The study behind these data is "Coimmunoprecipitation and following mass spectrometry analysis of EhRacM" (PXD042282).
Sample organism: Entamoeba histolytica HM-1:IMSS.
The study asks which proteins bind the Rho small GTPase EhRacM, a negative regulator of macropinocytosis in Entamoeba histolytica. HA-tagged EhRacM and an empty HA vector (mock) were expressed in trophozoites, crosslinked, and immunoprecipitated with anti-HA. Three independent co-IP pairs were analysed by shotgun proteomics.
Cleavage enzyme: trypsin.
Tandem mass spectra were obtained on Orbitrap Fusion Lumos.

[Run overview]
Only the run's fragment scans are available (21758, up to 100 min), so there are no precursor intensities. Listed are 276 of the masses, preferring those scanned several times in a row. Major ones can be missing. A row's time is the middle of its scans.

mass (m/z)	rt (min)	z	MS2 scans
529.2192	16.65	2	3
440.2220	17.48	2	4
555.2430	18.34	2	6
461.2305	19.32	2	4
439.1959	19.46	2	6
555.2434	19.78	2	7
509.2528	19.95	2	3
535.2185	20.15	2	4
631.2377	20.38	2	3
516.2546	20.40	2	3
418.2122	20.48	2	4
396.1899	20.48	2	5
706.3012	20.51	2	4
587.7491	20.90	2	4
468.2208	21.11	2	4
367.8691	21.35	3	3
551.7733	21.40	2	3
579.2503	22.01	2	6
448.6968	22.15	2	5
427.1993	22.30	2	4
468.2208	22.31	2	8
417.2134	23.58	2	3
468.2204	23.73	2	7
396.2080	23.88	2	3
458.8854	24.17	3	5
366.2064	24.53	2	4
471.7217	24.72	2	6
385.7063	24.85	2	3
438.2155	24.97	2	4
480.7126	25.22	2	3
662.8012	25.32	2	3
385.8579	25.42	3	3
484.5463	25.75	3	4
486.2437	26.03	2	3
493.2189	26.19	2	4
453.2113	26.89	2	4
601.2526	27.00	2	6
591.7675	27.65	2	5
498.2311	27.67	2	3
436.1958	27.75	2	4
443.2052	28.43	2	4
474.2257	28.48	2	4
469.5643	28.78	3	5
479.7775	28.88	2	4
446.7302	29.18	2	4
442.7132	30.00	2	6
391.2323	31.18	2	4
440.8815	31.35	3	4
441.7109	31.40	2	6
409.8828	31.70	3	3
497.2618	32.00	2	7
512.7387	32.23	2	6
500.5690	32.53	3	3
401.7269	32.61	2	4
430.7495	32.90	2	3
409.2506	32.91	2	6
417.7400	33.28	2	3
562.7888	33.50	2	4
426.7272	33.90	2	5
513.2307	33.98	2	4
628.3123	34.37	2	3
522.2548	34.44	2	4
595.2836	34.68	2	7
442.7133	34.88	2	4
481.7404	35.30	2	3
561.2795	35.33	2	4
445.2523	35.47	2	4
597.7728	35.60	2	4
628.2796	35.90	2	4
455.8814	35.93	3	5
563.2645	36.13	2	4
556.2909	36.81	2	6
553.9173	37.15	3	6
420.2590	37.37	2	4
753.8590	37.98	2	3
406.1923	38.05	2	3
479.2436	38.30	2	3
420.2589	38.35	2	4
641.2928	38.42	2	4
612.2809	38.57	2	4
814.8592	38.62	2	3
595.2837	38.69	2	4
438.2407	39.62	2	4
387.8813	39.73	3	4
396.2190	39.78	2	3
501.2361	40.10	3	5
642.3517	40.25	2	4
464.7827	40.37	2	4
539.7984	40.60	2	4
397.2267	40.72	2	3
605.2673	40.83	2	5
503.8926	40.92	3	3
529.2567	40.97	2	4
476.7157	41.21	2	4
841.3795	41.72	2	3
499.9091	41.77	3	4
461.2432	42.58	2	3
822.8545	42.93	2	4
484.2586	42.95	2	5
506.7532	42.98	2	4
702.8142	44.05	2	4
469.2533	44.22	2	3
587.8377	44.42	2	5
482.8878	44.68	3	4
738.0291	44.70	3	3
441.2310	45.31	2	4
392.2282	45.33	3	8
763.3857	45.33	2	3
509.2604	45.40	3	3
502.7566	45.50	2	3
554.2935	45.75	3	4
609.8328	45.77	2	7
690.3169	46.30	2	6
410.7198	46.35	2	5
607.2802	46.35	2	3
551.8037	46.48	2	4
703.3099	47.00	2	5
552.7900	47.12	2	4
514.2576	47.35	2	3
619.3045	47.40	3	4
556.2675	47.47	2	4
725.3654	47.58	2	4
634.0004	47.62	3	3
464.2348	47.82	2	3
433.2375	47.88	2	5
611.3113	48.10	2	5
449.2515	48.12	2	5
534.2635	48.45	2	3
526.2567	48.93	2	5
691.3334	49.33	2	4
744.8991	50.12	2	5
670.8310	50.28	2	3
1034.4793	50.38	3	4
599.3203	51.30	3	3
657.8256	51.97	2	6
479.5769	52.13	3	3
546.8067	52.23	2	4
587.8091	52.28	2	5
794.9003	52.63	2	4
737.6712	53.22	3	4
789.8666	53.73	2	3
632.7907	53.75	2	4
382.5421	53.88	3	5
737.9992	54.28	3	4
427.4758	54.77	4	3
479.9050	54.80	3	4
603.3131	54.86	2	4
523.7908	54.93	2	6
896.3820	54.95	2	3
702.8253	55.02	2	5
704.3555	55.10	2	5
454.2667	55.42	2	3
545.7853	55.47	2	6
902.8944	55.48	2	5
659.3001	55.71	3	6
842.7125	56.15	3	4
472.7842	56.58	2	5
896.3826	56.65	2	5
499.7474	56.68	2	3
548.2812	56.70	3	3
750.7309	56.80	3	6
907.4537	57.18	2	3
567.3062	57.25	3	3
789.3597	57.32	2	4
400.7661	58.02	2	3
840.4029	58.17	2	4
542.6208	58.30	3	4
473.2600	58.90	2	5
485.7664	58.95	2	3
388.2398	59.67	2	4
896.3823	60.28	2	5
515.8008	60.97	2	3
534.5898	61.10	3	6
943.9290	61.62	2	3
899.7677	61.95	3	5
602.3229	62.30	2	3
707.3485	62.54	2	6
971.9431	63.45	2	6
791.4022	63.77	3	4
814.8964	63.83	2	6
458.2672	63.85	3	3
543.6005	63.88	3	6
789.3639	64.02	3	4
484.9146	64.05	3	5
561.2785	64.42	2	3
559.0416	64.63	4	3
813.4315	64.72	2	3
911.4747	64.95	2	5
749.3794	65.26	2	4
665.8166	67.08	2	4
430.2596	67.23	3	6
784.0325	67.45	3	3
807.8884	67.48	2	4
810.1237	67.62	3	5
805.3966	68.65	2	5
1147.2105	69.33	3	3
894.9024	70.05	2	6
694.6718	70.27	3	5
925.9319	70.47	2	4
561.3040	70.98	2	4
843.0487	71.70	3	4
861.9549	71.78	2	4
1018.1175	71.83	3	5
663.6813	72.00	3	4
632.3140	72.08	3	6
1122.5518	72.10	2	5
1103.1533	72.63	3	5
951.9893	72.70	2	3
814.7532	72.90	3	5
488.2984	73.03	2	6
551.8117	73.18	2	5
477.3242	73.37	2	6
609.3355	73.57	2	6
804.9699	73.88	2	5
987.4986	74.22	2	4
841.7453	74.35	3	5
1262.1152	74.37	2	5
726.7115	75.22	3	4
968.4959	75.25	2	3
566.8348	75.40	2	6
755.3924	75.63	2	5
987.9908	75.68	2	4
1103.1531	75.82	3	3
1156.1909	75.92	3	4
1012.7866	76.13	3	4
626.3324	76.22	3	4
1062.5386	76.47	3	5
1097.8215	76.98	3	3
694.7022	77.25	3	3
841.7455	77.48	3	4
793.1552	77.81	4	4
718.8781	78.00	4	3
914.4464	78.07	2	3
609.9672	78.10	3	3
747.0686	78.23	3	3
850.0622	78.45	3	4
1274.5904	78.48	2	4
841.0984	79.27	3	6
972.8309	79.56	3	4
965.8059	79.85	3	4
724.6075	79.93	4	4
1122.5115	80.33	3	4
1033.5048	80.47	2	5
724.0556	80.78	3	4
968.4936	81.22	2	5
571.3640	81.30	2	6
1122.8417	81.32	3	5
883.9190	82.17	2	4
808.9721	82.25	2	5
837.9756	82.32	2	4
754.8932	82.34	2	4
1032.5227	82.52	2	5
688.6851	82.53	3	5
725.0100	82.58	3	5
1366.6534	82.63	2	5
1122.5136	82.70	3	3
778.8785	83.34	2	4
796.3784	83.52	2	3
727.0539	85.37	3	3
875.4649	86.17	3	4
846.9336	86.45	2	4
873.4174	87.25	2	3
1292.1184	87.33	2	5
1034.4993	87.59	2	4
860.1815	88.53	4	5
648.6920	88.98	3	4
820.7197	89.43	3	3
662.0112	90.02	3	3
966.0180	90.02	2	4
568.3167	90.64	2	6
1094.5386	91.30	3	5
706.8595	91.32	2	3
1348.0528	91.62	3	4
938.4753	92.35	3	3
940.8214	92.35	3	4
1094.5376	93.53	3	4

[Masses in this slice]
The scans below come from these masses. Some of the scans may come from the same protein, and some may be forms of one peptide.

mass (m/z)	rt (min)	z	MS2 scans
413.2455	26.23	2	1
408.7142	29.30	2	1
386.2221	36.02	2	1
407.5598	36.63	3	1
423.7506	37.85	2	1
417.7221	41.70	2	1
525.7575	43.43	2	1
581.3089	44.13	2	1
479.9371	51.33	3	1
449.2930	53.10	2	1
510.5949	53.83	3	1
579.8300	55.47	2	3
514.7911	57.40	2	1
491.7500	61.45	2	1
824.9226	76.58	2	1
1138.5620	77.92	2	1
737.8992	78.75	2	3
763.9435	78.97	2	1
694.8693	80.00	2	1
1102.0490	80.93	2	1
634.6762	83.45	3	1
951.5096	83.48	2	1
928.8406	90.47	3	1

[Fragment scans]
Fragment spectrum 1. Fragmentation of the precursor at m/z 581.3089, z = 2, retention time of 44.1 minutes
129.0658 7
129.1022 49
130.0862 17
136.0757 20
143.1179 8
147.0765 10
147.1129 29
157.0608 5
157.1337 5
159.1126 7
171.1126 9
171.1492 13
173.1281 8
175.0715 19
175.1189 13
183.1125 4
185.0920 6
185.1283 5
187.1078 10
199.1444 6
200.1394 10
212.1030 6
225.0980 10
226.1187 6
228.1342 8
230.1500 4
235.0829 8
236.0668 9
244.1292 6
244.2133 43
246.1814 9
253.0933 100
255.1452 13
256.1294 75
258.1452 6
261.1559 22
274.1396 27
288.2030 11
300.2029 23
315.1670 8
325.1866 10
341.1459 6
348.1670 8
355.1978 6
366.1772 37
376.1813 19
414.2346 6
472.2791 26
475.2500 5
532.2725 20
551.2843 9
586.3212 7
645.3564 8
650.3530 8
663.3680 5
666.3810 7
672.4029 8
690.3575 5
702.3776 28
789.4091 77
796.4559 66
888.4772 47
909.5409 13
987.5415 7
Peak assignments:
- 147.11: y1 +K
- 261.16: y2 +N
- 376.18: y3 +D
- 475.25: y4 +V
- 532.27: y5 +G
- 645.36: y6 +L
- 702.38: y7 +G
- 789.41: y8 +S
- 888.48: y9 +V
- 987.54: y10 +V
- 175.07: b2 +SS
- 274.14: b3 +V
- 129.10: y1-H2O
- 130.09: y1-NH3
- 244.13: y2-NH3
- 157.06: b2-H2O
- 256.13: b3-H2O
- 355.20: b4-H2O
- 147.08: a2
- 228.13: internal-GLG
- 258.15: internal-SGL
- 315.17: internal-SGLG
Shortlist:
1. SSVVSGLGVDNK (0.99)
Protein: Leucine-rich repeat and death domain-containing protein 1 (EHI_024640, C4M0K6)
Likely co-fragmented peptide: DHLPINPEVK/2 at m/z 581.32, with y2 246.18, b2 253.09, b3 366.18, y4 472.28, y5 586.32, b6 690.36, y7 796.46, y8 909.54

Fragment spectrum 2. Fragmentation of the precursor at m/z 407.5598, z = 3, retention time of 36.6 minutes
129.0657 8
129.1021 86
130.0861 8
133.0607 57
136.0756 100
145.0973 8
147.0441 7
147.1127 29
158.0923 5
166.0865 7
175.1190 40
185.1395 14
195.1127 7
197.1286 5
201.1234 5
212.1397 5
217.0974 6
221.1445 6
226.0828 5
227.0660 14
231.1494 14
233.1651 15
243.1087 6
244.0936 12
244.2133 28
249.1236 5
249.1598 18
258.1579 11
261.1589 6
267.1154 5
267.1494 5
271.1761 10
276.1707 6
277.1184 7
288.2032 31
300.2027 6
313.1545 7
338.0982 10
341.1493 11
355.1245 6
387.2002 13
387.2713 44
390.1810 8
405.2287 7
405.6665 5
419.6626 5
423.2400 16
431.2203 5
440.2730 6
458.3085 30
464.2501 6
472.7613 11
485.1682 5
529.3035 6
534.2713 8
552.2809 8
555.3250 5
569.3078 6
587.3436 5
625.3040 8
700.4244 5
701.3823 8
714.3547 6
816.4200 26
Peak assignments:
- 175.12: y1 +R
- 288.20: y2 +L
- 387.27: y3 +V
- 458.31: y4 +A
- 816.42: y7 +DNE
- 472.76: y8²⁺ +K
- 529.30: y9²⁺ +L
- 158.09: y1-NH3
- 271.18: y2-NH3
- 221.14: y4-NH3²⁺
- 464.25: y8-NH3²⁺
- 249.16: a2
- 136.08: imm Y
Shortlist:
1. YLKDNEAVLR (0.99)
Protein: Leucine-rich repeat and death domain-containing protein 1 (EHI_024640, C4M0K6)

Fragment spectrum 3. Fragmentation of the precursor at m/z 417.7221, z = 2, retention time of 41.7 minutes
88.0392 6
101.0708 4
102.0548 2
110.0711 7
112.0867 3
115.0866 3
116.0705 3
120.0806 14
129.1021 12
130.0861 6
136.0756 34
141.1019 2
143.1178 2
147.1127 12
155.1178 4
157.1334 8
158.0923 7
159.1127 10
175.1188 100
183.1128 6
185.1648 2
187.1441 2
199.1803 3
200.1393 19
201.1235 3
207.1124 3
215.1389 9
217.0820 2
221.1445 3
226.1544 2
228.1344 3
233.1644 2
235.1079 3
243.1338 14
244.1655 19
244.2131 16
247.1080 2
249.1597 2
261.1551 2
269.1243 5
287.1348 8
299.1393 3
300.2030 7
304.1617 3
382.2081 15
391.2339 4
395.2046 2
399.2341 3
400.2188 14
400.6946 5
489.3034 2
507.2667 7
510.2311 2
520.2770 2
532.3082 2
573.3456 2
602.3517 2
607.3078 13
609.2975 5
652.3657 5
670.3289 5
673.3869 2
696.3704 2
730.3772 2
Peak assignments:
- 147.11: y1 +K
- 244.17: y2 +P
- 391.23: y3 +F
- 520.28: y4 +E
- 607.31: y5 +S
- 304.16: y5²⁺
- 228.13: b2 +NL
- 129.10: y1-H2O
- 130.09: y1-NH3
- 226.15: y2-H2O
- 200.14: a2
- 102.05: imm E
- 120.08: imm F
Shortlist:
1. NLSEFPK (0.99)
Protein: Leucine-rich repeat and death domain-containing protein 1 (EHI_024640, C4M0K6)

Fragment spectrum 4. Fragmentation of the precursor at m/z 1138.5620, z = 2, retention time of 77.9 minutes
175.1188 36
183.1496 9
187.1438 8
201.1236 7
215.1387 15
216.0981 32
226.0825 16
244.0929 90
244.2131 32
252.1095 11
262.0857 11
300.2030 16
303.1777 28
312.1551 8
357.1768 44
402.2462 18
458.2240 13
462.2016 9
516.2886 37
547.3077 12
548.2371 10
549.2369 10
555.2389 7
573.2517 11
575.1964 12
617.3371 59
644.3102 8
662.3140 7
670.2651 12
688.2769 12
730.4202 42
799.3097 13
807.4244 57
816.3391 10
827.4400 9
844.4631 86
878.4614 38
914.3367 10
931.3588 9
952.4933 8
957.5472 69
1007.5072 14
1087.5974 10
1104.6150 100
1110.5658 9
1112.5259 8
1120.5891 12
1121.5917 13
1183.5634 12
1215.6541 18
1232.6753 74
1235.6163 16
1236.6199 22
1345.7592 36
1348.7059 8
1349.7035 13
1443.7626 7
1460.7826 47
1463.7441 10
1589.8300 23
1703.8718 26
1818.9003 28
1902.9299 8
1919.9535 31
Peak assignments:
- 175.12: y1 +R
- 303.18: y2 +Q
- 402.25: y3 +V
- 516.29: y4 +N
- 617.34: y5 +T
- 730.42: y6 +L
- 844.46: y7 +N
- 957.55: y8 +L
- 1104.62: y9 +F
- 1232.68: y10 +Q
- 1345.76: y11 +L
- 1460.78: y12 +D
- 1589.83: y13 +E
- 1703.87: y14 +N
- 1818.90: y15 +D
- 1919.95: y16 +T
- 244.09: b2 +NE
- 357.18: b3 +L
- 458.22: b4 +T
- 573.25: b5 +D
- 816.34: b7 +NE
- 931.36: b8 +D
- 827.44: y7-NH3
- 1087.60: y9-NH3
- 1215.65: y10-NH3
- 1443.76: y12-NH3
- 1902.93: y16-NH3
- 226.08: b2-H2O
- 555.24: b5-H2O
- 670.27: b6-NH3
- 799.31: b7-NH3
- 914.34: b8-NH3
- 216.10: a2
- 187.14: internal-LT-CO
- 215.14: internal-LT
Shortlist:
1. NELTDNEDLQFLNLTNVQR (0.99)
Protein: Uncharacterized protein (EHI_098390, C4LXC1)

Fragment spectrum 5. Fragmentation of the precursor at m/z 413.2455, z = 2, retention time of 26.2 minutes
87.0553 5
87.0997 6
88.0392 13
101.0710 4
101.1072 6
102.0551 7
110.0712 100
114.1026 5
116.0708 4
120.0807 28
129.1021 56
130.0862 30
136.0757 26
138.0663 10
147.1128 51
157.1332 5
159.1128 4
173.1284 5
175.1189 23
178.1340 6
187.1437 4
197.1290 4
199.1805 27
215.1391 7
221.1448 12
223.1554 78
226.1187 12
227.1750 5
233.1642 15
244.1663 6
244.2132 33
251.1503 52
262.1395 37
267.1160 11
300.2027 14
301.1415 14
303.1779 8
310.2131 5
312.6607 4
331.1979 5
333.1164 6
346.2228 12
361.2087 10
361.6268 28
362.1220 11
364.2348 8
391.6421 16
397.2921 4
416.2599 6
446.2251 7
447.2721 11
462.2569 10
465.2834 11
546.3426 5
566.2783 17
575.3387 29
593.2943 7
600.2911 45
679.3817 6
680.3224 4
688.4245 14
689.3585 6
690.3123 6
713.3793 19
Peak assignments:
- 147.11: y1 +K
- 262.14: y2 +D
- 361.21: y3 +V
- 462.26: y4 +T
- 575.34: y5 +I
- 688.42: y6 +I
- 251.15: b2 +HI
- 364.23: b3 +I
- 465.28: b4 +T
- 679.38: b6 +VD
- 129.10: y1-H2O
- 130.09: y1-NH3
- 346.22: b3-H2O
- 447.27: b4-H2O
- 546.34: b5-H2O
- 223.16: a2
- 187.14: internal-IT-CO
- 197.13: internal-IT-H2O
- 199.18: internal-II-CO
- 215.14: internal-IT
- 227.18: internal-II
- 88.04: imm D
- 101.11: imm K
- 110.07: imm H
Shortlist:
1. HIITVDK (0.99)
Protein: Uncharacterized protein (EHI_098390, C4LXC1)

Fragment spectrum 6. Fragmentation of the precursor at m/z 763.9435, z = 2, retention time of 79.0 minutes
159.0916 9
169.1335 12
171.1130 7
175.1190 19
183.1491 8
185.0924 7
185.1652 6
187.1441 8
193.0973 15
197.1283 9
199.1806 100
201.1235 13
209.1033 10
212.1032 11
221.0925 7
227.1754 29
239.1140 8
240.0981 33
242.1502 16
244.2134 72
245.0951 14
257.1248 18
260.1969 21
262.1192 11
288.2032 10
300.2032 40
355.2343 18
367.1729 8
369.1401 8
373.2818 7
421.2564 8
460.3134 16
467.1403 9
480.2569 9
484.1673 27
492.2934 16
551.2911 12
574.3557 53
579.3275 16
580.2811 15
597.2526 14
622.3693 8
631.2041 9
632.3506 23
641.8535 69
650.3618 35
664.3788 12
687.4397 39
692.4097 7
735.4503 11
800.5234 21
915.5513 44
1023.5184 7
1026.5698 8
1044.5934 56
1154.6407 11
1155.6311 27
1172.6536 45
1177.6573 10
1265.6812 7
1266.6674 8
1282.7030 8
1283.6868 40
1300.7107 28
Peak assignments:
- 260.20: y2 +LK
- 373.28: y3 +L
- 460.31: y4 +S
- 574.36: y5 +N
- 687.44: y6 +I
- 800.52: y7 +L
- 915.55: y8 +D
- 1044.59: y9 +E
- 1172.65: y10 +Q
- 1300.71: y11 +Q
- 227.18: b2 +LI
- 355.23: b3 +Q
- 1154.64: y10-H2O
- 1155.63: y10-NH3
- 1282.70: y11-H2O
- 1283.69: y11-NH3
- 641.85: y11-H2O²⁺
- 199.18: a2
- 201.12: internal-SL
- 242.15: internal-IQ
- 257.12: internal-QQ
Shortlist:
1. LIQQEDLINSLLK (0.99)
Protein: Uncharacterized protein (EHI_192840, B1N4D3)

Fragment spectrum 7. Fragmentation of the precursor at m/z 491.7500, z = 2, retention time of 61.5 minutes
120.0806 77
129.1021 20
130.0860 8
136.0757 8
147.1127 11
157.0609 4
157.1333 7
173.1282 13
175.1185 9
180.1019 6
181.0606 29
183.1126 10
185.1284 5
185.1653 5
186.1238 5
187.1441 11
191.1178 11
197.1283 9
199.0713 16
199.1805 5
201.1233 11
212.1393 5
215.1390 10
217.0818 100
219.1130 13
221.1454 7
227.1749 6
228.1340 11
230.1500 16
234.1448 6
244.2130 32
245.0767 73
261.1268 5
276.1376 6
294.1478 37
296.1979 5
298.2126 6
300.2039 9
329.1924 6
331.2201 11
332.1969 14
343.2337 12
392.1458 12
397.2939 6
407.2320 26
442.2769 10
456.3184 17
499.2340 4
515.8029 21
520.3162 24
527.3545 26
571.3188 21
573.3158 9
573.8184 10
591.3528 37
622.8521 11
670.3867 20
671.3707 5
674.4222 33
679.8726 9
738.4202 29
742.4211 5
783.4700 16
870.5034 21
Peak assignments:
- 147.11: y1 +K
- 294.15: y2 +M(+15.99)
- 407.23: y3 +L
- 520.32: y4 +L
- 591.35: y5 +A
- 738.42: y6 +F
- 245.08: b2 +DE
- 392.15: b3 +F
- 129.10: y1-H2O
- 130.09: y1-NH3
- 230.15: y2-CH4SO
- 276.14: y2-H2O
- 343.23: y3-CH4SO
- 456.32: y4-CH4SO
- 527.35: y5-CH4SO
- 674.42: y6-CH4SO
- 217.08: a2
- 157.13: internal-AL-CO
- 185.13: internal-AL
- 191.12: internal-FA-CO
- 199.18: internal-LL-CO
- 219.11: internal-FA
- 227.17: internal-LL
- 261.13: internal-LM(+15.99)
- 298.21: internal-ALL
- 332.20: internal-FAL
- 120.08: imm F
Shortlist:
1. DEFALLM(+15.99)K (0.99)
Protein: Uncharacterized protein (EHI_086380, C4M8Y6)
Likely co-fragmented peptide: LSLVEIGPR/2 at m/z 492.30, with y1 175.12, b2 201.12, y3 329.19, y4 442.28, y5 571.32, y6 670.39, y7 783.47, y8 870.50

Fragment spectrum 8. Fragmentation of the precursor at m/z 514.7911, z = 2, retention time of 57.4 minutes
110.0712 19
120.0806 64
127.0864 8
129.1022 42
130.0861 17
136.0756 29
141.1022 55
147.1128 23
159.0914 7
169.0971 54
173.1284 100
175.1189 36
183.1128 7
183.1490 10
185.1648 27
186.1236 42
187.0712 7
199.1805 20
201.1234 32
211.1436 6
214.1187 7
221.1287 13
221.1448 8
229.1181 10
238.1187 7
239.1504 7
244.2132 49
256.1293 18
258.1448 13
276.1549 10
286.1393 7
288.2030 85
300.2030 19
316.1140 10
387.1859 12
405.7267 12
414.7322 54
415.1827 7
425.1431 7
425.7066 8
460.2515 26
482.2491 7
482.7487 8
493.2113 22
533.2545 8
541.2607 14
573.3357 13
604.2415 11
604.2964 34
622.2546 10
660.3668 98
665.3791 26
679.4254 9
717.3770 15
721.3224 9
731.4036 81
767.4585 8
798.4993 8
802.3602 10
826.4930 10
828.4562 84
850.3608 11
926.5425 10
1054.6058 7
Peak assignments:
- 175.12: y1 +R
- 288.20: y2 +L
- 460.25: y4 +GD
- 573.34: y5 +I
- 660.37: y6 +S
- 731.40: y7 +A
- 828.46: y8 +P
- 414.73: y8²⁺
- 201.12: b2 +SL
- 405.73: y8-H2O²⁺
- 183.11: b2-H2O
- 173.13: a2
- 141.10: internal-PA-CO
- 169.10: internal-PA
- 183.15: internal-LP-CO
- 211.14: internal-LP
- 229.12: internal-DL
- 238.12: internal-PAS-H2O
- 256.13: internal-PAS
- 258.14: internal-SIG
- 286.14: internal-IGD
- 541.26: internal-PASIGD
Shortlist:
1. SLPASIGDLR (0.99)
Protein: Leucine-rich repeat and death domain-containing protein 1 (EHI_024640, C4M0K6)
Likely co-fragmented peptide: NVVRPLFLAEQEK/3 at m/z 514.96, with y1 147.11, b2 214.12, y2 276.15, y4 533.25, y5 604.30, b6 679.43, y6 717.38, b7 826.49

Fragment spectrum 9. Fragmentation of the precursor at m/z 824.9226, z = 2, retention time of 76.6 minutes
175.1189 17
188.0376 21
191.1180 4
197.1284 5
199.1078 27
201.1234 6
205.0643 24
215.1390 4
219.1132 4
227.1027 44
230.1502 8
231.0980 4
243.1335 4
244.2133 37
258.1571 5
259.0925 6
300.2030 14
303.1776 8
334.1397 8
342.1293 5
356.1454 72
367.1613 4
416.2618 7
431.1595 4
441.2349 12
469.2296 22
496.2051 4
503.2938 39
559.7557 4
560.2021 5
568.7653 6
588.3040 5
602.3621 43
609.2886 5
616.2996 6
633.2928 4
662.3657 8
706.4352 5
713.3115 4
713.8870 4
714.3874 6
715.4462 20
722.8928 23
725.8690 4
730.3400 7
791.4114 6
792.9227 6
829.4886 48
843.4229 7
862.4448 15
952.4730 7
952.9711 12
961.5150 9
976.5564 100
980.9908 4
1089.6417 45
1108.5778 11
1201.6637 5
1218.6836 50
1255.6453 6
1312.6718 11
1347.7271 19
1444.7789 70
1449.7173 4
Peak assignments:
- 175.12: y1 +R
- 303.18: y2 +Q
- 416.26: y3 +L
- 503.29: y4 +S
- 602.36: y5 +V
- 715.45: y6 +I
- 829.49: y7 +N
- 976.56: y8 +F
- 1089.64: y9 +I
- 1218.68: y10 +E
- 1347.73: y11 +E
- 1444.78: y12 +P
- 722.89: y12²⁺
- 205.06: b2 +GM(+15.99)
- 431.16: b4 +PE
- 560.20: b5 +E
- 1201.66: y10-NH3
- 713.89: y12-H2O²⁺
- 367.16: b4-CH4SO
- 496.21: b5-CH4SO
- 609.29: b6-CH4SO
- 792.92: precursor-CH4SO²⁺
- 199.11: internal-PE-CO
- 201.12: internal-SL
- 215.14: internal-EI-CO
- 227.10: internal-PE
- 231.10: internal-EE-CO
- 243.13: internal-EI
- 259.09: internal-EE
- 356.15: internal-PEE
- 469.23: internal-PEEI
- 616.30: internal-PEEIF
- 730.34: internal-PEEIFN
- 714.39: y12-H2O²⁺ 13C
Shortlist:
1. GM(+15.99)PEEIFNIVSLQR (0.99)
Protein: Leucine-rich repeat and death domain-containing protein 1 (EHI_024640, C4M0K6)

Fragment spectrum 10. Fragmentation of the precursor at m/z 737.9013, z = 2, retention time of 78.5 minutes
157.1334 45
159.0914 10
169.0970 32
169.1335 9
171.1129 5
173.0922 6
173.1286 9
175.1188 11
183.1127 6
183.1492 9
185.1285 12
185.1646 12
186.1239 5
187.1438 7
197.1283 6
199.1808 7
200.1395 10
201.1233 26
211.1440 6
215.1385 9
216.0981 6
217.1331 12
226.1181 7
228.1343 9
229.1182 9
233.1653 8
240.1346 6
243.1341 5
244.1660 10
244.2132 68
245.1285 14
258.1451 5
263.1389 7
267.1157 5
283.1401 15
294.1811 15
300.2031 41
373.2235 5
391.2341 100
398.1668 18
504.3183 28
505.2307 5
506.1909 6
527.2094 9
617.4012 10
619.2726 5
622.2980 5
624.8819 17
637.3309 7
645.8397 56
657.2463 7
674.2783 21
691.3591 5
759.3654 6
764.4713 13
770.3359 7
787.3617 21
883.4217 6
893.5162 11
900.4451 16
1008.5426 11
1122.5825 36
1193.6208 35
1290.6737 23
Peak assignments:
- 294.18: y2 +FK
- 391.23: y3 +P
- 504.32: y4 +L
- 617.40: y5 +I
- 764.47: y6 +F
- 893.52: y7 +E
- 1008.54: y8 +D
- 1122.58: y9 +N
- 1193.62: y10 +A
- 1290.67: y11 +P
- 645.84: y11²⁺
- 185.13: b2 +AL
- 373.22: y3-H2O
- 637.33: y11-NH3²⁺
- 157.13: a2
- 169.10: internal-PA
- 183.15: internal-LP-CO
- 211.14: internal-LP
- 217.13: internal-PF-CO
- 245.13: internal-PF
- 283.14: internal-PAN
- 398.17: internal-PAND
- 505.23: internal-DEFI
- 506.19: internal-NDEF
- 527.21: internal-PANDE
- 674.28: internal-PANDEF
Shortlist:
1. ALPANDEFILPFK (0.99)
Protein: Uncharacterized protein (EHI_098390, C4LXC1)

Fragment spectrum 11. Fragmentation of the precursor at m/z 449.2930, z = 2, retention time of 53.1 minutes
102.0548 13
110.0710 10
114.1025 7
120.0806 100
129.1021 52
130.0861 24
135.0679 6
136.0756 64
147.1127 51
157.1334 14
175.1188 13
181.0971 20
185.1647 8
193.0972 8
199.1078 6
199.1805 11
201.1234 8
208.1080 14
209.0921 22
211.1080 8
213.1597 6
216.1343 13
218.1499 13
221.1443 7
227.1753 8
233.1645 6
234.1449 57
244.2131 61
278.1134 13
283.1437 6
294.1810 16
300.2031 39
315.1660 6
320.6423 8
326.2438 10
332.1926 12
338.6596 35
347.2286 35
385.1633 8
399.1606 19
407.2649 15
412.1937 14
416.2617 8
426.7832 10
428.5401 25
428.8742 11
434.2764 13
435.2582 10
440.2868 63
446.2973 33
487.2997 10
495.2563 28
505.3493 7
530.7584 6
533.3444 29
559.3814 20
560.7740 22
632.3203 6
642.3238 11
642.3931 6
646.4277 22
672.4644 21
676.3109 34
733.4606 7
Peak assignments:
- 147.11: y1 +K
- 234.14: y2 +S
- 347.23: y3 +I
- 446.30: y4 +V
- 559.38: y5 +L
- 672.46: y6 +L
- 129.10: y1-H2O
- 130.09: y1-NH3
- 216.13: y2-H2O
- 208.11: b2-H2O
- 209.09: b2-NH3
- 434.28: b4-H2O
- 435.26: b4-NH3
- 533.34: b5-H2O
- 646.43: b6-H2O
- 733.46: b7-H2O
- 440.29: precursor-H2O²⁺
- 326.24: internal-LLV
Shortlist:
1. QPLLVISK (0.99)
Protein: Uncharacterized protein (EHI_086380, C4M8Y6)

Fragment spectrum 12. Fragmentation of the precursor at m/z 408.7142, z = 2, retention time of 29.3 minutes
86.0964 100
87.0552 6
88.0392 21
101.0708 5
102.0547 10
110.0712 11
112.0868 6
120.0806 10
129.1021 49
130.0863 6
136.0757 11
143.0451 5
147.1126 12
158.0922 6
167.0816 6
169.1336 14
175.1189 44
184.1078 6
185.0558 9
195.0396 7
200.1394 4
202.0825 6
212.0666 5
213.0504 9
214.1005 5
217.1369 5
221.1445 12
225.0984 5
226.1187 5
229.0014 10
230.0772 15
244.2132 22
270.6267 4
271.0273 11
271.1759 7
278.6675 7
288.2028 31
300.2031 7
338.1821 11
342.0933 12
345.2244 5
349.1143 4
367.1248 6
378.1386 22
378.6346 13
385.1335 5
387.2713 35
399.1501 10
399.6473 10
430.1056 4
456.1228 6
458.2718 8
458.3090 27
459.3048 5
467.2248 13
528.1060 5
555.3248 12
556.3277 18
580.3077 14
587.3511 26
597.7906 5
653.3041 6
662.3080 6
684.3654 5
Against scan 2, this peptide measures about 404.24 Da lighter. Shared peaks include scan 2's y1, y2, y3 and y4.
Peak assignments:
- 175.12: y1 +R
- 288.20: y2 +L
- 387.27: y3 +V
- 458.31: y4 +A
- 587.35: y5 +E
- 230.08: b2 +DN
- 158.09: y1-NH3
- 271.18: y2-NH3
- 221.14: y4-NH3²⁺
- 684.37: y6-NH3
- 212.07: b2-H2O
- 213.05: b2-NH3
- 342.09: b3-NH3
- 88.04: a1
- 202.08: a2
- 86.10: imm L/I
- 87.06: imm N
- 102.05: imm E
- 112.09: imm R-NH3
Shortlist:
1. DNEAVLR (0.99)
Protein: Leucine-rich repeat and death domain-containing protein 1 (EHI_024640, C4M0K6)

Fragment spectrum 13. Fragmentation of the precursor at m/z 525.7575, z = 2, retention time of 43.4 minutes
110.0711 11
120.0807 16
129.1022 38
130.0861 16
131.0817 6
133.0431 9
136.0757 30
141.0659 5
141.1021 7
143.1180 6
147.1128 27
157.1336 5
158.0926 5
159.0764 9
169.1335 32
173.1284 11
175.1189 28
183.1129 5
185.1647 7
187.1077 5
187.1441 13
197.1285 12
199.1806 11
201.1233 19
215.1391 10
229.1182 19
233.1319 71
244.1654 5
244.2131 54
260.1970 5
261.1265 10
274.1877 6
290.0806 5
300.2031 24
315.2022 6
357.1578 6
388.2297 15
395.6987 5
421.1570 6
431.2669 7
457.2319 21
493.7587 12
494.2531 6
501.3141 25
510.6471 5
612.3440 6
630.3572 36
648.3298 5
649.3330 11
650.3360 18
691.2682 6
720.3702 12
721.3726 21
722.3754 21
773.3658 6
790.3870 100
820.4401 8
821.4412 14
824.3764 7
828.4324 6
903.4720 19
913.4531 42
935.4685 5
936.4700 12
Peak assignments:
- 175.12: y1 +R
- 274.19: y2 +V
- 388.23: y3 +N
- 501.31: y4 +L
- 630.36: y5 +E
- 790.39: y6 +C(+57.02)
- 395.70: y6²⁺
- 903.47: y7 +L
- 261.13: b2 +M(+15.99)L
- 421.16: b3 +C(+57.02)
- 158.09: y1-NH3
- 612.34: y5-H2O
- 773.37: y6-NH3
- 197.13: b2-CH4SO
- 357.16: b3-CH4SO
- 233.13: a2
- 493.76: precursor-CH4SO²⁺
- 133.04: imm C(cam)
Shortlist:
1. M(+15.99)LC(+57.02)ELNVR (0.99)
Protein: Leucine-rich repeat and death domain-containing protein 1 (EHI_024640, C4M0K6)

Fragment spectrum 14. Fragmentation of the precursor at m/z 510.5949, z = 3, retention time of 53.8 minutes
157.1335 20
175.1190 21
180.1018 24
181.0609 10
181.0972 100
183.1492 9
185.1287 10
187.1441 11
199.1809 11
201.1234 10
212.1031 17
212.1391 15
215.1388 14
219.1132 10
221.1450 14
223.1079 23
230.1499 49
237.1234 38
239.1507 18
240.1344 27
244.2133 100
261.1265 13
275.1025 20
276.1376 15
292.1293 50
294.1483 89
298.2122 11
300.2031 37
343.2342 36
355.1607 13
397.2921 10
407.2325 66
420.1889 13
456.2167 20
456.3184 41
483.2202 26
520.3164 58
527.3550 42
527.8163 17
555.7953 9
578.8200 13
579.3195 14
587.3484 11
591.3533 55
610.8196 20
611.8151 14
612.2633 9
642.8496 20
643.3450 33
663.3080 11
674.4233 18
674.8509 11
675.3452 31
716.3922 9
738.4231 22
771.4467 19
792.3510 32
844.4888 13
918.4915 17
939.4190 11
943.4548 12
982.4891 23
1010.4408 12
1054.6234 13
Relative to scan 7, this peptide measures about 547.28 Da heavier. The peaks in common include that scan's y2, y3, y4, y5 and y6. Shifted by that mass: that scan's b2 to 792.35 (b6 here), b3 to 939.42 (b7 here).
Peak assignments:
- 294.15: y2 +M(+15.99)K
- 407.23: y3 +L
- 520.32: y4 +L
- 591.35: y5 +A
- 738.42: y6 +F
- 982.49: y8 +DE
- 555.80: y9²⁺ +K
- 292.13: b2 +YQ
- 420.19: b3 +Q
- 663.31: b5 +KD
- 792.35: b6 +E
- 939.42: b7 +F
- 230.15: y2-CH4SO
- 276.14: y2-H2O
- 343.23: y3-CH4SO
- 456.32: y4-CH4SO
- 527.36: y5-CH4SO
- 674.42: y6-CH4SO
- 918.49: y8-CH4SO
- 610.82: y10-H2O²⁺
- 674.85: y11-H2O²⁺
- 675.35: y11-NH3²⁺
- 275.10: b2-NH3
- 298.21: internal-ALL
Shortlist:
1. YQQKDEFALLM(+15.99)K (0.99)
Protein: Uncharacterized protein (EHI_086380, C4M8Y6)

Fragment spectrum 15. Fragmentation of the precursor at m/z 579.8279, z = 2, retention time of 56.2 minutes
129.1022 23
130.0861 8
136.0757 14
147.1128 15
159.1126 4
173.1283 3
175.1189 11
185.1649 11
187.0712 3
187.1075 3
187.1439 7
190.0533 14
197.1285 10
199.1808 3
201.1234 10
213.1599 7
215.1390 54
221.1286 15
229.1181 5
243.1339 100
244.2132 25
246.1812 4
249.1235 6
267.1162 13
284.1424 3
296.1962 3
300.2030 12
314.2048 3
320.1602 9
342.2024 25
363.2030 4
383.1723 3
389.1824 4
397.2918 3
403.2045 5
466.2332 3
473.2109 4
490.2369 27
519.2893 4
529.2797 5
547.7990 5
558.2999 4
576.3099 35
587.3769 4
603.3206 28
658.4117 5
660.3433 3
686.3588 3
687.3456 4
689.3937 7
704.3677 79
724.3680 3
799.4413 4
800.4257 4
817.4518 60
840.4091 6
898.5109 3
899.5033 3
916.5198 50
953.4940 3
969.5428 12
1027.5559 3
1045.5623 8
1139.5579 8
Peak assignments:
- 175.12: y1 +R
- 403.20: y3 +NN
- 490.24: y4 +S
- 603.32: y5 +L
- 704.37: y6 +T
- 817.45: y7 +L
- 916.52: y8 +V
- 1045.56: y9 +E
- 243.13: b2 +LE
- 342.20: b3 +V
- 473.21: y4-NH3
- 686.36: y6-H2O
- 687.35: y6-NH3
- 799.44: y7-H2O
- 800.43: y7-NH3
- 898.51: y8-H2O
- 1027.56: y9-H2O
- 215.14: a2
- 314.20: a3
- 173.13: internal-LS-CO
- 185.16: internal-VL-CO
- 201.12: internal-LS
- 213.16: internal-VL
- 229.12: internal-EV
Shortlist:
1. LEVLTLSNNR (0.99)
Protein: Leucine-rich repeat and death domain-containing protein 1 (EHI_024640, C4M0K6)

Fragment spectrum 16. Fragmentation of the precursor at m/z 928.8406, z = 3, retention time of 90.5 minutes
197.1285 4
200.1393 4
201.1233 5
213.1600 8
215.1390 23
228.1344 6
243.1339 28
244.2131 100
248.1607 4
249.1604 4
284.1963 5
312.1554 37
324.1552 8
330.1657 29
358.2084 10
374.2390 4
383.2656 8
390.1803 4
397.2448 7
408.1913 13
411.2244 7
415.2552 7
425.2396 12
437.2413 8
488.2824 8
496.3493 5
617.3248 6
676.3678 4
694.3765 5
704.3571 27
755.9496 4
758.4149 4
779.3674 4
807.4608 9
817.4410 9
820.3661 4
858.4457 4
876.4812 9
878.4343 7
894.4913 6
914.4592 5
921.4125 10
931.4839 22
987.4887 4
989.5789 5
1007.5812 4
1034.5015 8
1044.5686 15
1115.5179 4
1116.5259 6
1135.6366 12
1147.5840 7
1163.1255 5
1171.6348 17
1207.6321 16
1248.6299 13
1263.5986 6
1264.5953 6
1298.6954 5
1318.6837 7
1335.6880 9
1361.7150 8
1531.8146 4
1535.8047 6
Peak assignments:
- 374.24: y3 +NLK
- 488.28: y4 +N
- 617.32: y5 +E
- 704.36: y6 +S
- 817.44: y7 +I
- 931.48: y8 +N
- 1044.57: y9 +L
- 1207.63: y10 +Y
- 1335.69: y11 +Q
- 1535.80: y13 +SL
- 1171.63: y21²⁺
- 243.13: b2 +LE
- 330.17: b3 +S
- 914.46: y8-NH3
- 1163.13: y21-NH3²⁺
- 312.16: b3-H2O
- 425.24: b4-H2O
- 215.14: a2
- 200.14: internal-LN-CO
- 201.12: internal-SI
- 228.13: internal-LN
- 324.16: internal-PPE
- 437.24: internal-IPPE
Shortlist:
1. LESIPPEIGSLLSLQYLNISENNLK (0.99)
Protein: Leucine-rich repeat and death domain-containing protein 1 (EHI_024640, C4M0K6)
Likely co-fragmented peptide: IVIGLLTLLTDETNDVK/2 at m/z 929.03, with b2 213.16, b4 383.27, b5 496.35, y7 820.37, y8 921.41, y9 1034.50, y10 1147.58, y11 1248.63, y12 1361.72, y14 1531.81

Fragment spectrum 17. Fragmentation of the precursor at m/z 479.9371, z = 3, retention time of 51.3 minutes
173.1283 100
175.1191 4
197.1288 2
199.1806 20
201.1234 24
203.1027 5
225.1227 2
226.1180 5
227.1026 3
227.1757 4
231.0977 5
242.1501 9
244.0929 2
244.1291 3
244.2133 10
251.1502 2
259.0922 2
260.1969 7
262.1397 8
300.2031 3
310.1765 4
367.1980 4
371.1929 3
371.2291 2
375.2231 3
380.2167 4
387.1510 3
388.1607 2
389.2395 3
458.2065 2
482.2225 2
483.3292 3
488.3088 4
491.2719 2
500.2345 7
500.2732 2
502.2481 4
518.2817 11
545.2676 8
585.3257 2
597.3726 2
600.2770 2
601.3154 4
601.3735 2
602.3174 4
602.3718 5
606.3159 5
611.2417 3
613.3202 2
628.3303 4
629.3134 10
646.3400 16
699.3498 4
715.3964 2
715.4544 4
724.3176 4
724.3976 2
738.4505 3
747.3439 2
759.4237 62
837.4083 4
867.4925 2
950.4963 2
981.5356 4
Peak assignments:
- 262.14: y2 +DK
- 375.22: y3 +I
- 488.31: y4 +L
- 738.45: y6 +HI
- 867.49: y7 +E
- 981.54: y8 +N
- 491.27: y8²⁺
- 606.32: y10²⁺ +TE
- 227.18: b2 +LI
- 837.41: b7
- 950.50: b8 +I
- 244.13: y2-H2O
- 199.18: a2
Shortlist:
1. LITENEHILIDK (0.99)
Protein: Uncharacterized protein (EHI_098390, C4LXC1)

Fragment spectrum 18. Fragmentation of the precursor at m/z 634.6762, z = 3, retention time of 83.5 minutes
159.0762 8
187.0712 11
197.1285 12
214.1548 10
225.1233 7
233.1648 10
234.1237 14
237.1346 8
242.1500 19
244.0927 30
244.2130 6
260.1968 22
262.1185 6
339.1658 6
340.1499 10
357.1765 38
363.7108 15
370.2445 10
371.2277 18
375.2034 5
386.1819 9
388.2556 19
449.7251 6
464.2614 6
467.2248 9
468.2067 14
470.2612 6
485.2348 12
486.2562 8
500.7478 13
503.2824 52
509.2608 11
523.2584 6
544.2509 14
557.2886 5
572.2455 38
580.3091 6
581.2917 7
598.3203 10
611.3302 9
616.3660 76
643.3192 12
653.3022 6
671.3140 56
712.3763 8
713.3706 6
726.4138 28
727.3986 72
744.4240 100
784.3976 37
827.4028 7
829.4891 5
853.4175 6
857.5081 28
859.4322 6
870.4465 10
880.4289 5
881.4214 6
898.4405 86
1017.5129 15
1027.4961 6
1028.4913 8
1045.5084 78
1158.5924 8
Peak assignments:
- 260.20: y2 +LK
- 388.26: y3 +Q
- 503.28: y4 +D
- 616.37: y5 +I
- 744.42: y6 +Q
- 857.51: y7 +L
- 187.07: b2 +AD
- 572.25: b5 +TFH
- 671.31: b6 +V
- 784.40: b7 +L
- 898.44: b8 +N
- 449.73: b8²⁺
- 1045.51: b9 +F
- 523.26: b9²⁺
- 1158.59: b10 +L
- 370.24: y3-H2O
- 371.23: y3-NH3
- 486.26: y4-NH3
- 726.41: y6-H2O
- 727.40: y6-NH3
- 363.71: y6-H2O²⁺
- 653.30: b6-H2O
- 880.43: b8-H2O
- 881.42: b8-NH3
- 1027.50: b9-H2O
- 1028.49: b9-NH3
- 159.08: a2
- 544.25: a5
- 643.32: a6
- 870.45: a8
- 1017.51: a9
- 214.15: internal-LQ-CO
- 234.12: internal-NF-CO
- 237.13: internal-HV
- 242.15: internal-LQ
- 244.09: internal-DQ
- 262.12: internal-NF
- 357.18: internal-QID
- 375.20: internal-LNF
- 386.18: internal-TFH
- 464.26: internal-HVLN
- 470.26: internal-LQID
- 485.23: internal-QIDQ
Shortlist:
1. ADTFHVLNFLQIDQLK (0.99)
Protein: Uncharacterized protein (EHI_086380, C4M8Y6)

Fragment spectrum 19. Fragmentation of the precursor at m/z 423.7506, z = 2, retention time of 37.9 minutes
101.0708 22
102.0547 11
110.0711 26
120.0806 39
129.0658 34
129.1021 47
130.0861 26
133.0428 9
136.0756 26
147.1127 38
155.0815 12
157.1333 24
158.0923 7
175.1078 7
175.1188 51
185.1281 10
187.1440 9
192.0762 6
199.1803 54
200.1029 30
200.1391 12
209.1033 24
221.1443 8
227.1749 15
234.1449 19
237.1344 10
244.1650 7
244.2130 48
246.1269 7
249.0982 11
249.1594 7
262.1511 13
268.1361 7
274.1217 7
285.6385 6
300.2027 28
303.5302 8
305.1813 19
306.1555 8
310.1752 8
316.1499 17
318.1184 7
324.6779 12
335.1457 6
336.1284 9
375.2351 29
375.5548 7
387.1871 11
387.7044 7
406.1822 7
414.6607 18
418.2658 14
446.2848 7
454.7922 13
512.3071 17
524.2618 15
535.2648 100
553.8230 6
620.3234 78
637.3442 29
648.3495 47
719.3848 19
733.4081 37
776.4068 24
Peak assignments:
- 147.11: y1 +K
- 234.14: y2 +S
- 305.18: y3 +A
- 418.27: y4 +I
- 620.32: y6 +SD
- 733.41: y7 +L
- 227.17: b2 +IL
- 129.10: y1-H2O
- 130.09: y1-NH3
- 199.18: a2
- 316.15: internal-LSD
- 387.19: internal-SDIA
Shortlist:
1. ILSDIASK (0.95)
Protein: Uncharacterized protein (EHI_098390, C4LXC1)

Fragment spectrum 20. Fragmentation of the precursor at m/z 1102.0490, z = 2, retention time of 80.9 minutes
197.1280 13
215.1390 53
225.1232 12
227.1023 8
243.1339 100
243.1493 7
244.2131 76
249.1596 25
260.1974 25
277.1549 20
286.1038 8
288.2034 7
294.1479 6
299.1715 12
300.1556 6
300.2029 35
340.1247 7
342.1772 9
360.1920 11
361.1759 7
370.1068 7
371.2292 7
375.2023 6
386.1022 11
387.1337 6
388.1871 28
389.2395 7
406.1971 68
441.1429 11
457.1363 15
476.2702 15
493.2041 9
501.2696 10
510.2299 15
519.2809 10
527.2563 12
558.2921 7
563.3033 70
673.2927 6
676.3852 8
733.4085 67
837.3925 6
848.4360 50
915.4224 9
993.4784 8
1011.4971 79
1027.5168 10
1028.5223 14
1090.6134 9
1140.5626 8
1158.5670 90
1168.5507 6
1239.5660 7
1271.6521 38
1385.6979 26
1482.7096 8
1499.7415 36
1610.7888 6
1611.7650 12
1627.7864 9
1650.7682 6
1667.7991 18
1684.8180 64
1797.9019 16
Peak assignments:
- 260.20: y2 +IK
- 389.24: y3 +E
- 476.27: y4 +S
- 563.30: y5 +S
- 676.39: y6 +I
- 733.41: y7 +G
- 848.44: y8 +D
- 1011.50: y9 +Y
- 1158.57: y10 +F
- 1271.65: y11 +L
- 1385.70: y12 +N
- 1499.74: y13 +N
- 1627.79: y14 +Q
- 1684.82: y15 +G
- 1797.90: y16 +L
- 243.13: b2 +EL
- 406.20: b3 +Y
- 519.28: b4 +L
- 371.23: y3-H2O
- 1140.56: y10-H2O
- 1482.71: y13-NH3
- 1667.80: y15-NH3
- 225.12: b2-H2O
- 388.19: b3-H2O
- 501.27: b4-H2O
- 558.29: b5-H2O
- 915.42: b8-NH3
- 1027.52: b9-H2O
- 215.14: a2
- 249.16: internal-LY-CO
- 277.15: internal-LY
- 299.17: internal-LGQ
- 342.18: internal-NNL
- 375.20: internal-NLF
Shortlist:
1. ELYLGQNNLFYDGISSEIK (0.99)
Protein: Leucine-rich repeat and death domain-containing protein 1 (EHI_024640, C4M0K6)

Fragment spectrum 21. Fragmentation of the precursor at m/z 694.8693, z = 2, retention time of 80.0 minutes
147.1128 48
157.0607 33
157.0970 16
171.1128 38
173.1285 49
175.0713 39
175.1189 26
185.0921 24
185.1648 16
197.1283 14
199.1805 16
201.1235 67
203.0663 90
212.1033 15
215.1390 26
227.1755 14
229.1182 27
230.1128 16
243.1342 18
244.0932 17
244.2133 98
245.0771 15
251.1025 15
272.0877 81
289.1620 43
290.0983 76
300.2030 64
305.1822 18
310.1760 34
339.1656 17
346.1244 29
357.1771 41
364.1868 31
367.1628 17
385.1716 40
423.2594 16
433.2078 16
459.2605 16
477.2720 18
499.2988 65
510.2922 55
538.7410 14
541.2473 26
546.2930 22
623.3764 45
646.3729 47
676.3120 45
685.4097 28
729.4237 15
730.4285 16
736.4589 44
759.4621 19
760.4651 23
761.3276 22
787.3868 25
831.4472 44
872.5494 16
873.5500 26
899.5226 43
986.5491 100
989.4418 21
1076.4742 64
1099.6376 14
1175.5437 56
Peak assignments:
- 147.11: y1 +K
- 310.18: y2 +Y
- 423.26: y3 +L
- 510.29: y4 +S
- 623.38: y5 +I
- 736.46: y6 +I
- 899.52: y7 +Y
- 986.55: y8 +S
- 1099.64: y9 +L
- 203.07: b2 +SD
- 290.10: b3 +S
- 272.09: b3-H2O
- 385.17: b4-H2O
- 175.07: a2
- 364.19: internal-LSY
- 477.27: internal-LSYI
Shortlist:
1. SDSLSYIISLYK (0.99)
Protein: Uncharacterized protein (EHI_098390, C4LXC1)

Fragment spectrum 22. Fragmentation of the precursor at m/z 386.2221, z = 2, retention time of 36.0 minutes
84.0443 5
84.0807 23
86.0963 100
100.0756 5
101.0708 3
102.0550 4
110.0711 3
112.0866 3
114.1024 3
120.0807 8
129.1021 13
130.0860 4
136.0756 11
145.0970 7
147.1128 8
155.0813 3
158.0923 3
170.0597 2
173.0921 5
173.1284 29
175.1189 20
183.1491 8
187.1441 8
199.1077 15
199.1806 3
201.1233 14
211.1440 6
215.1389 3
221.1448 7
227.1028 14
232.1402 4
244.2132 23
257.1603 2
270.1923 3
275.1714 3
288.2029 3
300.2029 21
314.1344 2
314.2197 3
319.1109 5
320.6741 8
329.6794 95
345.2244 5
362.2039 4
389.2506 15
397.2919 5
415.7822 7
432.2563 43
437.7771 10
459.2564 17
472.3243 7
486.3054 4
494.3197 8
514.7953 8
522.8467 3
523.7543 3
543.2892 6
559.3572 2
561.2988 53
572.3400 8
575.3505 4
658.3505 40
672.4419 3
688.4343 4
Peak assignments:
- 175.12: y1 +R
- 232.14: y2 +G
- 345.22: y3 +L
- 432.26: y4 +S
- 561.30: y5 +E
- 658.35: y6 +P
- 329.68: y6²⁺
- 211.14: b2 +LP
- 158.09: y1-NH3
- 543.29: y5-H2O
- 320.67: y6-H2O²⁺
- 183.15: a2
- 173.13: internal-SL-CO
- 199.11: internal-PE-CO
- 201.12: internal-SL
- 227.10: internal-PE
- 314.13: internal-PES
- 84.04: imm E-H2O
- 86.10: imm L/I
- 102.06: imm E
- 112.09: imm R-NH3
Shortlist:
1. LPESLGR (0.99)
Protein: Leucine-rich repeat and death domain-containing protein 1 (EHI_024640, C4M0K6)

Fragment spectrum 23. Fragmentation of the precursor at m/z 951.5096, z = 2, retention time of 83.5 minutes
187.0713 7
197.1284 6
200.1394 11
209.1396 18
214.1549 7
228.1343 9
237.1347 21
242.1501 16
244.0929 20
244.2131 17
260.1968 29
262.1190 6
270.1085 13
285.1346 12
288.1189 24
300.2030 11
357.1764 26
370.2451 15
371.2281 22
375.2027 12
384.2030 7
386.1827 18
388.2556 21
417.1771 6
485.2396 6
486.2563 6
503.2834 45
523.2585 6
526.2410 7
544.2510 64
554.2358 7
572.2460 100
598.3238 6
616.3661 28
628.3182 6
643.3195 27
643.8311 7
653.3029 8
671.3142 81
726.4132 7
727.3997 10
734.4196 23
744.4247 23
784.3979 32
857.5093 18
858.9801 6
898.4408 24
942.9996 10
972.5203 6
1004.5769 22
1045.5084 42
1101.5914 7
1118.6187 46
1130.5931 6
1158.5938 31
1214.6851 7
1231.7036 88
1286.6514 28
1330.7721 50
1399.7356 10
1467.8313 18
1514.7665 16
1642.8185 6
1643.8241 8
The same neutral mass as scan 18, at another charge and at about the same time. Recurring here: scan 18's b9²⁺, b10, y2, y3, y4, y5, y6 and y7.
Peak assignments:
- 260.20: y2 +LK
- 388.26: y3 +Q
- 503.28: y4 +D
- 616.37: y5 +I
- 744.42: y6 +Q
- 857.51: y7 +L
- 1004.58: y8 +F
- 1118.62: y9 +N
- 1231.70: y10 +L
- 1330.77: y11 +V
- 1467.83: y12 +H
- 734.42: y12²⁺
- 187.07: b2 +AD
- 288.12: b3 +T
- 572.25: b5 +FH
- 671.31: b6 +V
- 784.40: b7 +L
- 898.44: b8 +N
- 1045.51: b9 +F
- 523.26: b9²⁺
- 1158.59: b10 +L
- 1286.65: b11 +Q
- 643.83: b11²⁺
- 1399.74: b12 +I
- 1514.77: b13 +D
- 1642.82: b14 +Q
- 370.25: y3-H2O
- 371.23: y3-NH3
- 486.26: y4-NH3
- 726.41: y6-H2O
- 727.40: y6-NH3
- 1101.59: y9-NH3
- 1214.69: y10-NH3
- 270.11: b3-H2O
- 417.18: b4-H2O
- 554.24: b5-H2O
- 653.30: b6-H2O
- 544.25: a5
- 643.32: a6
- 1130.59: a10
- 943.00: precursor-NH3²⁺
- 200.14: internal-LN-CO
- 209.14: internal-HV-CO
- 214.15: internal-LQ-CO
- 228.13: internal-LN
- 237.13: internal-HV
- 242.15: internal-LQ
- 244.09: internal-DQ
- 262.12: internal-NF
- 285.13: internal-FH
- 357.18: internal-QID
- 375.20: internal-LNF
- 384.20: internal-FHV
- 386.18: internal-TFH
- 1643.82: b14 13C
Shortlist:
1. ADTFHVLNFLQIDQLK (0.99)
Protein: Uncharacterized protein (EHI_086380, C4M8Y6)

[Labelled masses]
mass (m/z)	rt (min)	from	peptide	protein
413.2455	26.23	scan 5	HIITVDK	Uncharacterized protein (C4LXC1)
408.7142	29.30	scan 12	DNEAVLR	Leucine-rich repeat and death domain-containing protein 1 (C4M0K6)
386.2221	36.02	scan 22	LPESLGR	Leucine-rich repeat and death domain-containing protein 1 (C4M0K6)
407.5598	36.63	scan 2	YLKDNEAVLR	Leucine-rich repeat and death domain-containing protein 1 (C4M0K6)
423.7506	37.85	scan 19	ILSDIASK	Uncharacterized protein (C4LXC1)
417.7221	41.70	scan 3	NLSEFPK	Leucine-rich repeat and death domain-containing protein 1 (C4M0K6)
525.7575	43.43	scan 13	M(+15.99)LC(+57.02)ELNVR	Leucine-rich repeat and death domain-containing protein 1 (C4M0K6)
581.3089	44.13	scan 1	SSVVSGLGVDNK	Leucine-rich repeat and death domain-containing protein 1 (C4M0K6)
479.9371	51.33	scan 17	LITENEHILIDK	Uncharacterized protein (C4LXC1)
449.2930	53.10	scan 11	QPLLVISK	Uncharacterized protein (C4M8Y6)
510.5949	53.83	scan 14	YQQKDEFALLM(+15.99)K	Uncharacterized protein (C4M8Y6)
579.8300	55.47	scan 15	LEVLTLSNNR	Leucine-rich repeat and death domain-containing protein 1 (C4M0K6)
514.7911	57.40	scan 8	SLPASIGDLR	Leucine-rich repeat and death domain-containing protein 1 (C4M0K6)
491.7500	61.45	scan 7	DEFALLM(+15.99)K	Uncharacterized protein (C4M8Y6)
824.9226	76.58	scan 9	GM(+15.99)PEEIFNIVSLQR	Leucine-rich repeat and death domain-containing protein 1 (C4M0K6)
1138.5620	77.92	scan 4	NELTDNEDLQFLNLTNVQR	Uncharacterized protein (C4LXC1)
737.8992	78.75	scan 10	ALPANDEFILPFK	Uncharacterized protein (C4LXC1)
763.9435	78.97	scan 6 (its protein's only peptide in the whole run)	LIQQEDLINSLLK	Uncharacterized protein (B1N4D3) (rests on one peptide)
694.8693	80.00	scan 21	SDSLSYIISLYK	Uncharacterized protein (C4LXC1)
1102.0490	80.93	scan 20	ELYLGQNNLFYDGISSEIK	Leucine-rich repeat and death domain-containing protein 1 (C4M0K6)
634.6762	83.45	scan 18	ADTFHVLNFLQIDQLK	Uncharacterized protein (C4M8Y6)
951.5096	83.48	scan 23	ADTFHVLNFLQIDQLK	Uncharacterized protein (C4M8Y6)
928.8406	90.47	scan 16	LESIPPEIGSLLSLQYLNISENNLK	Leucine-rich repeat and death domain-containing protein 1 (C4M0K6)

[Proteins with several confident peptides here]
- Scans 1, 2, 3, 8, 9, 12, 13, 15, 16, 20 and 22: 11 peptides of Leucine-rich repeat and death domain-containing protein 1 (EHI_024640, C4M0K6). These scans cover residues 27-33, 63-72, 88-106, 121-145, 270-277, 284-297, 402-408, 424-433 and 487-508 of its 508 residues.
- Scans 4, 5, 10, 17, 19 and 21: 6 peptides of Uncharacterized protein (EHI_098390, C4LXC1). These scans cover residues 216-227, 238-249, 330-342, 352-358, 388-406 and 588-595 of its 601 residues.
- Scans 7, 11, 14, 18 and 23: 4 peptides of Uncharacterized protein (EHI_086380, C4M8Y6). These scans cover residues 7-18, 21-36 and 104-111 of its 309 residues.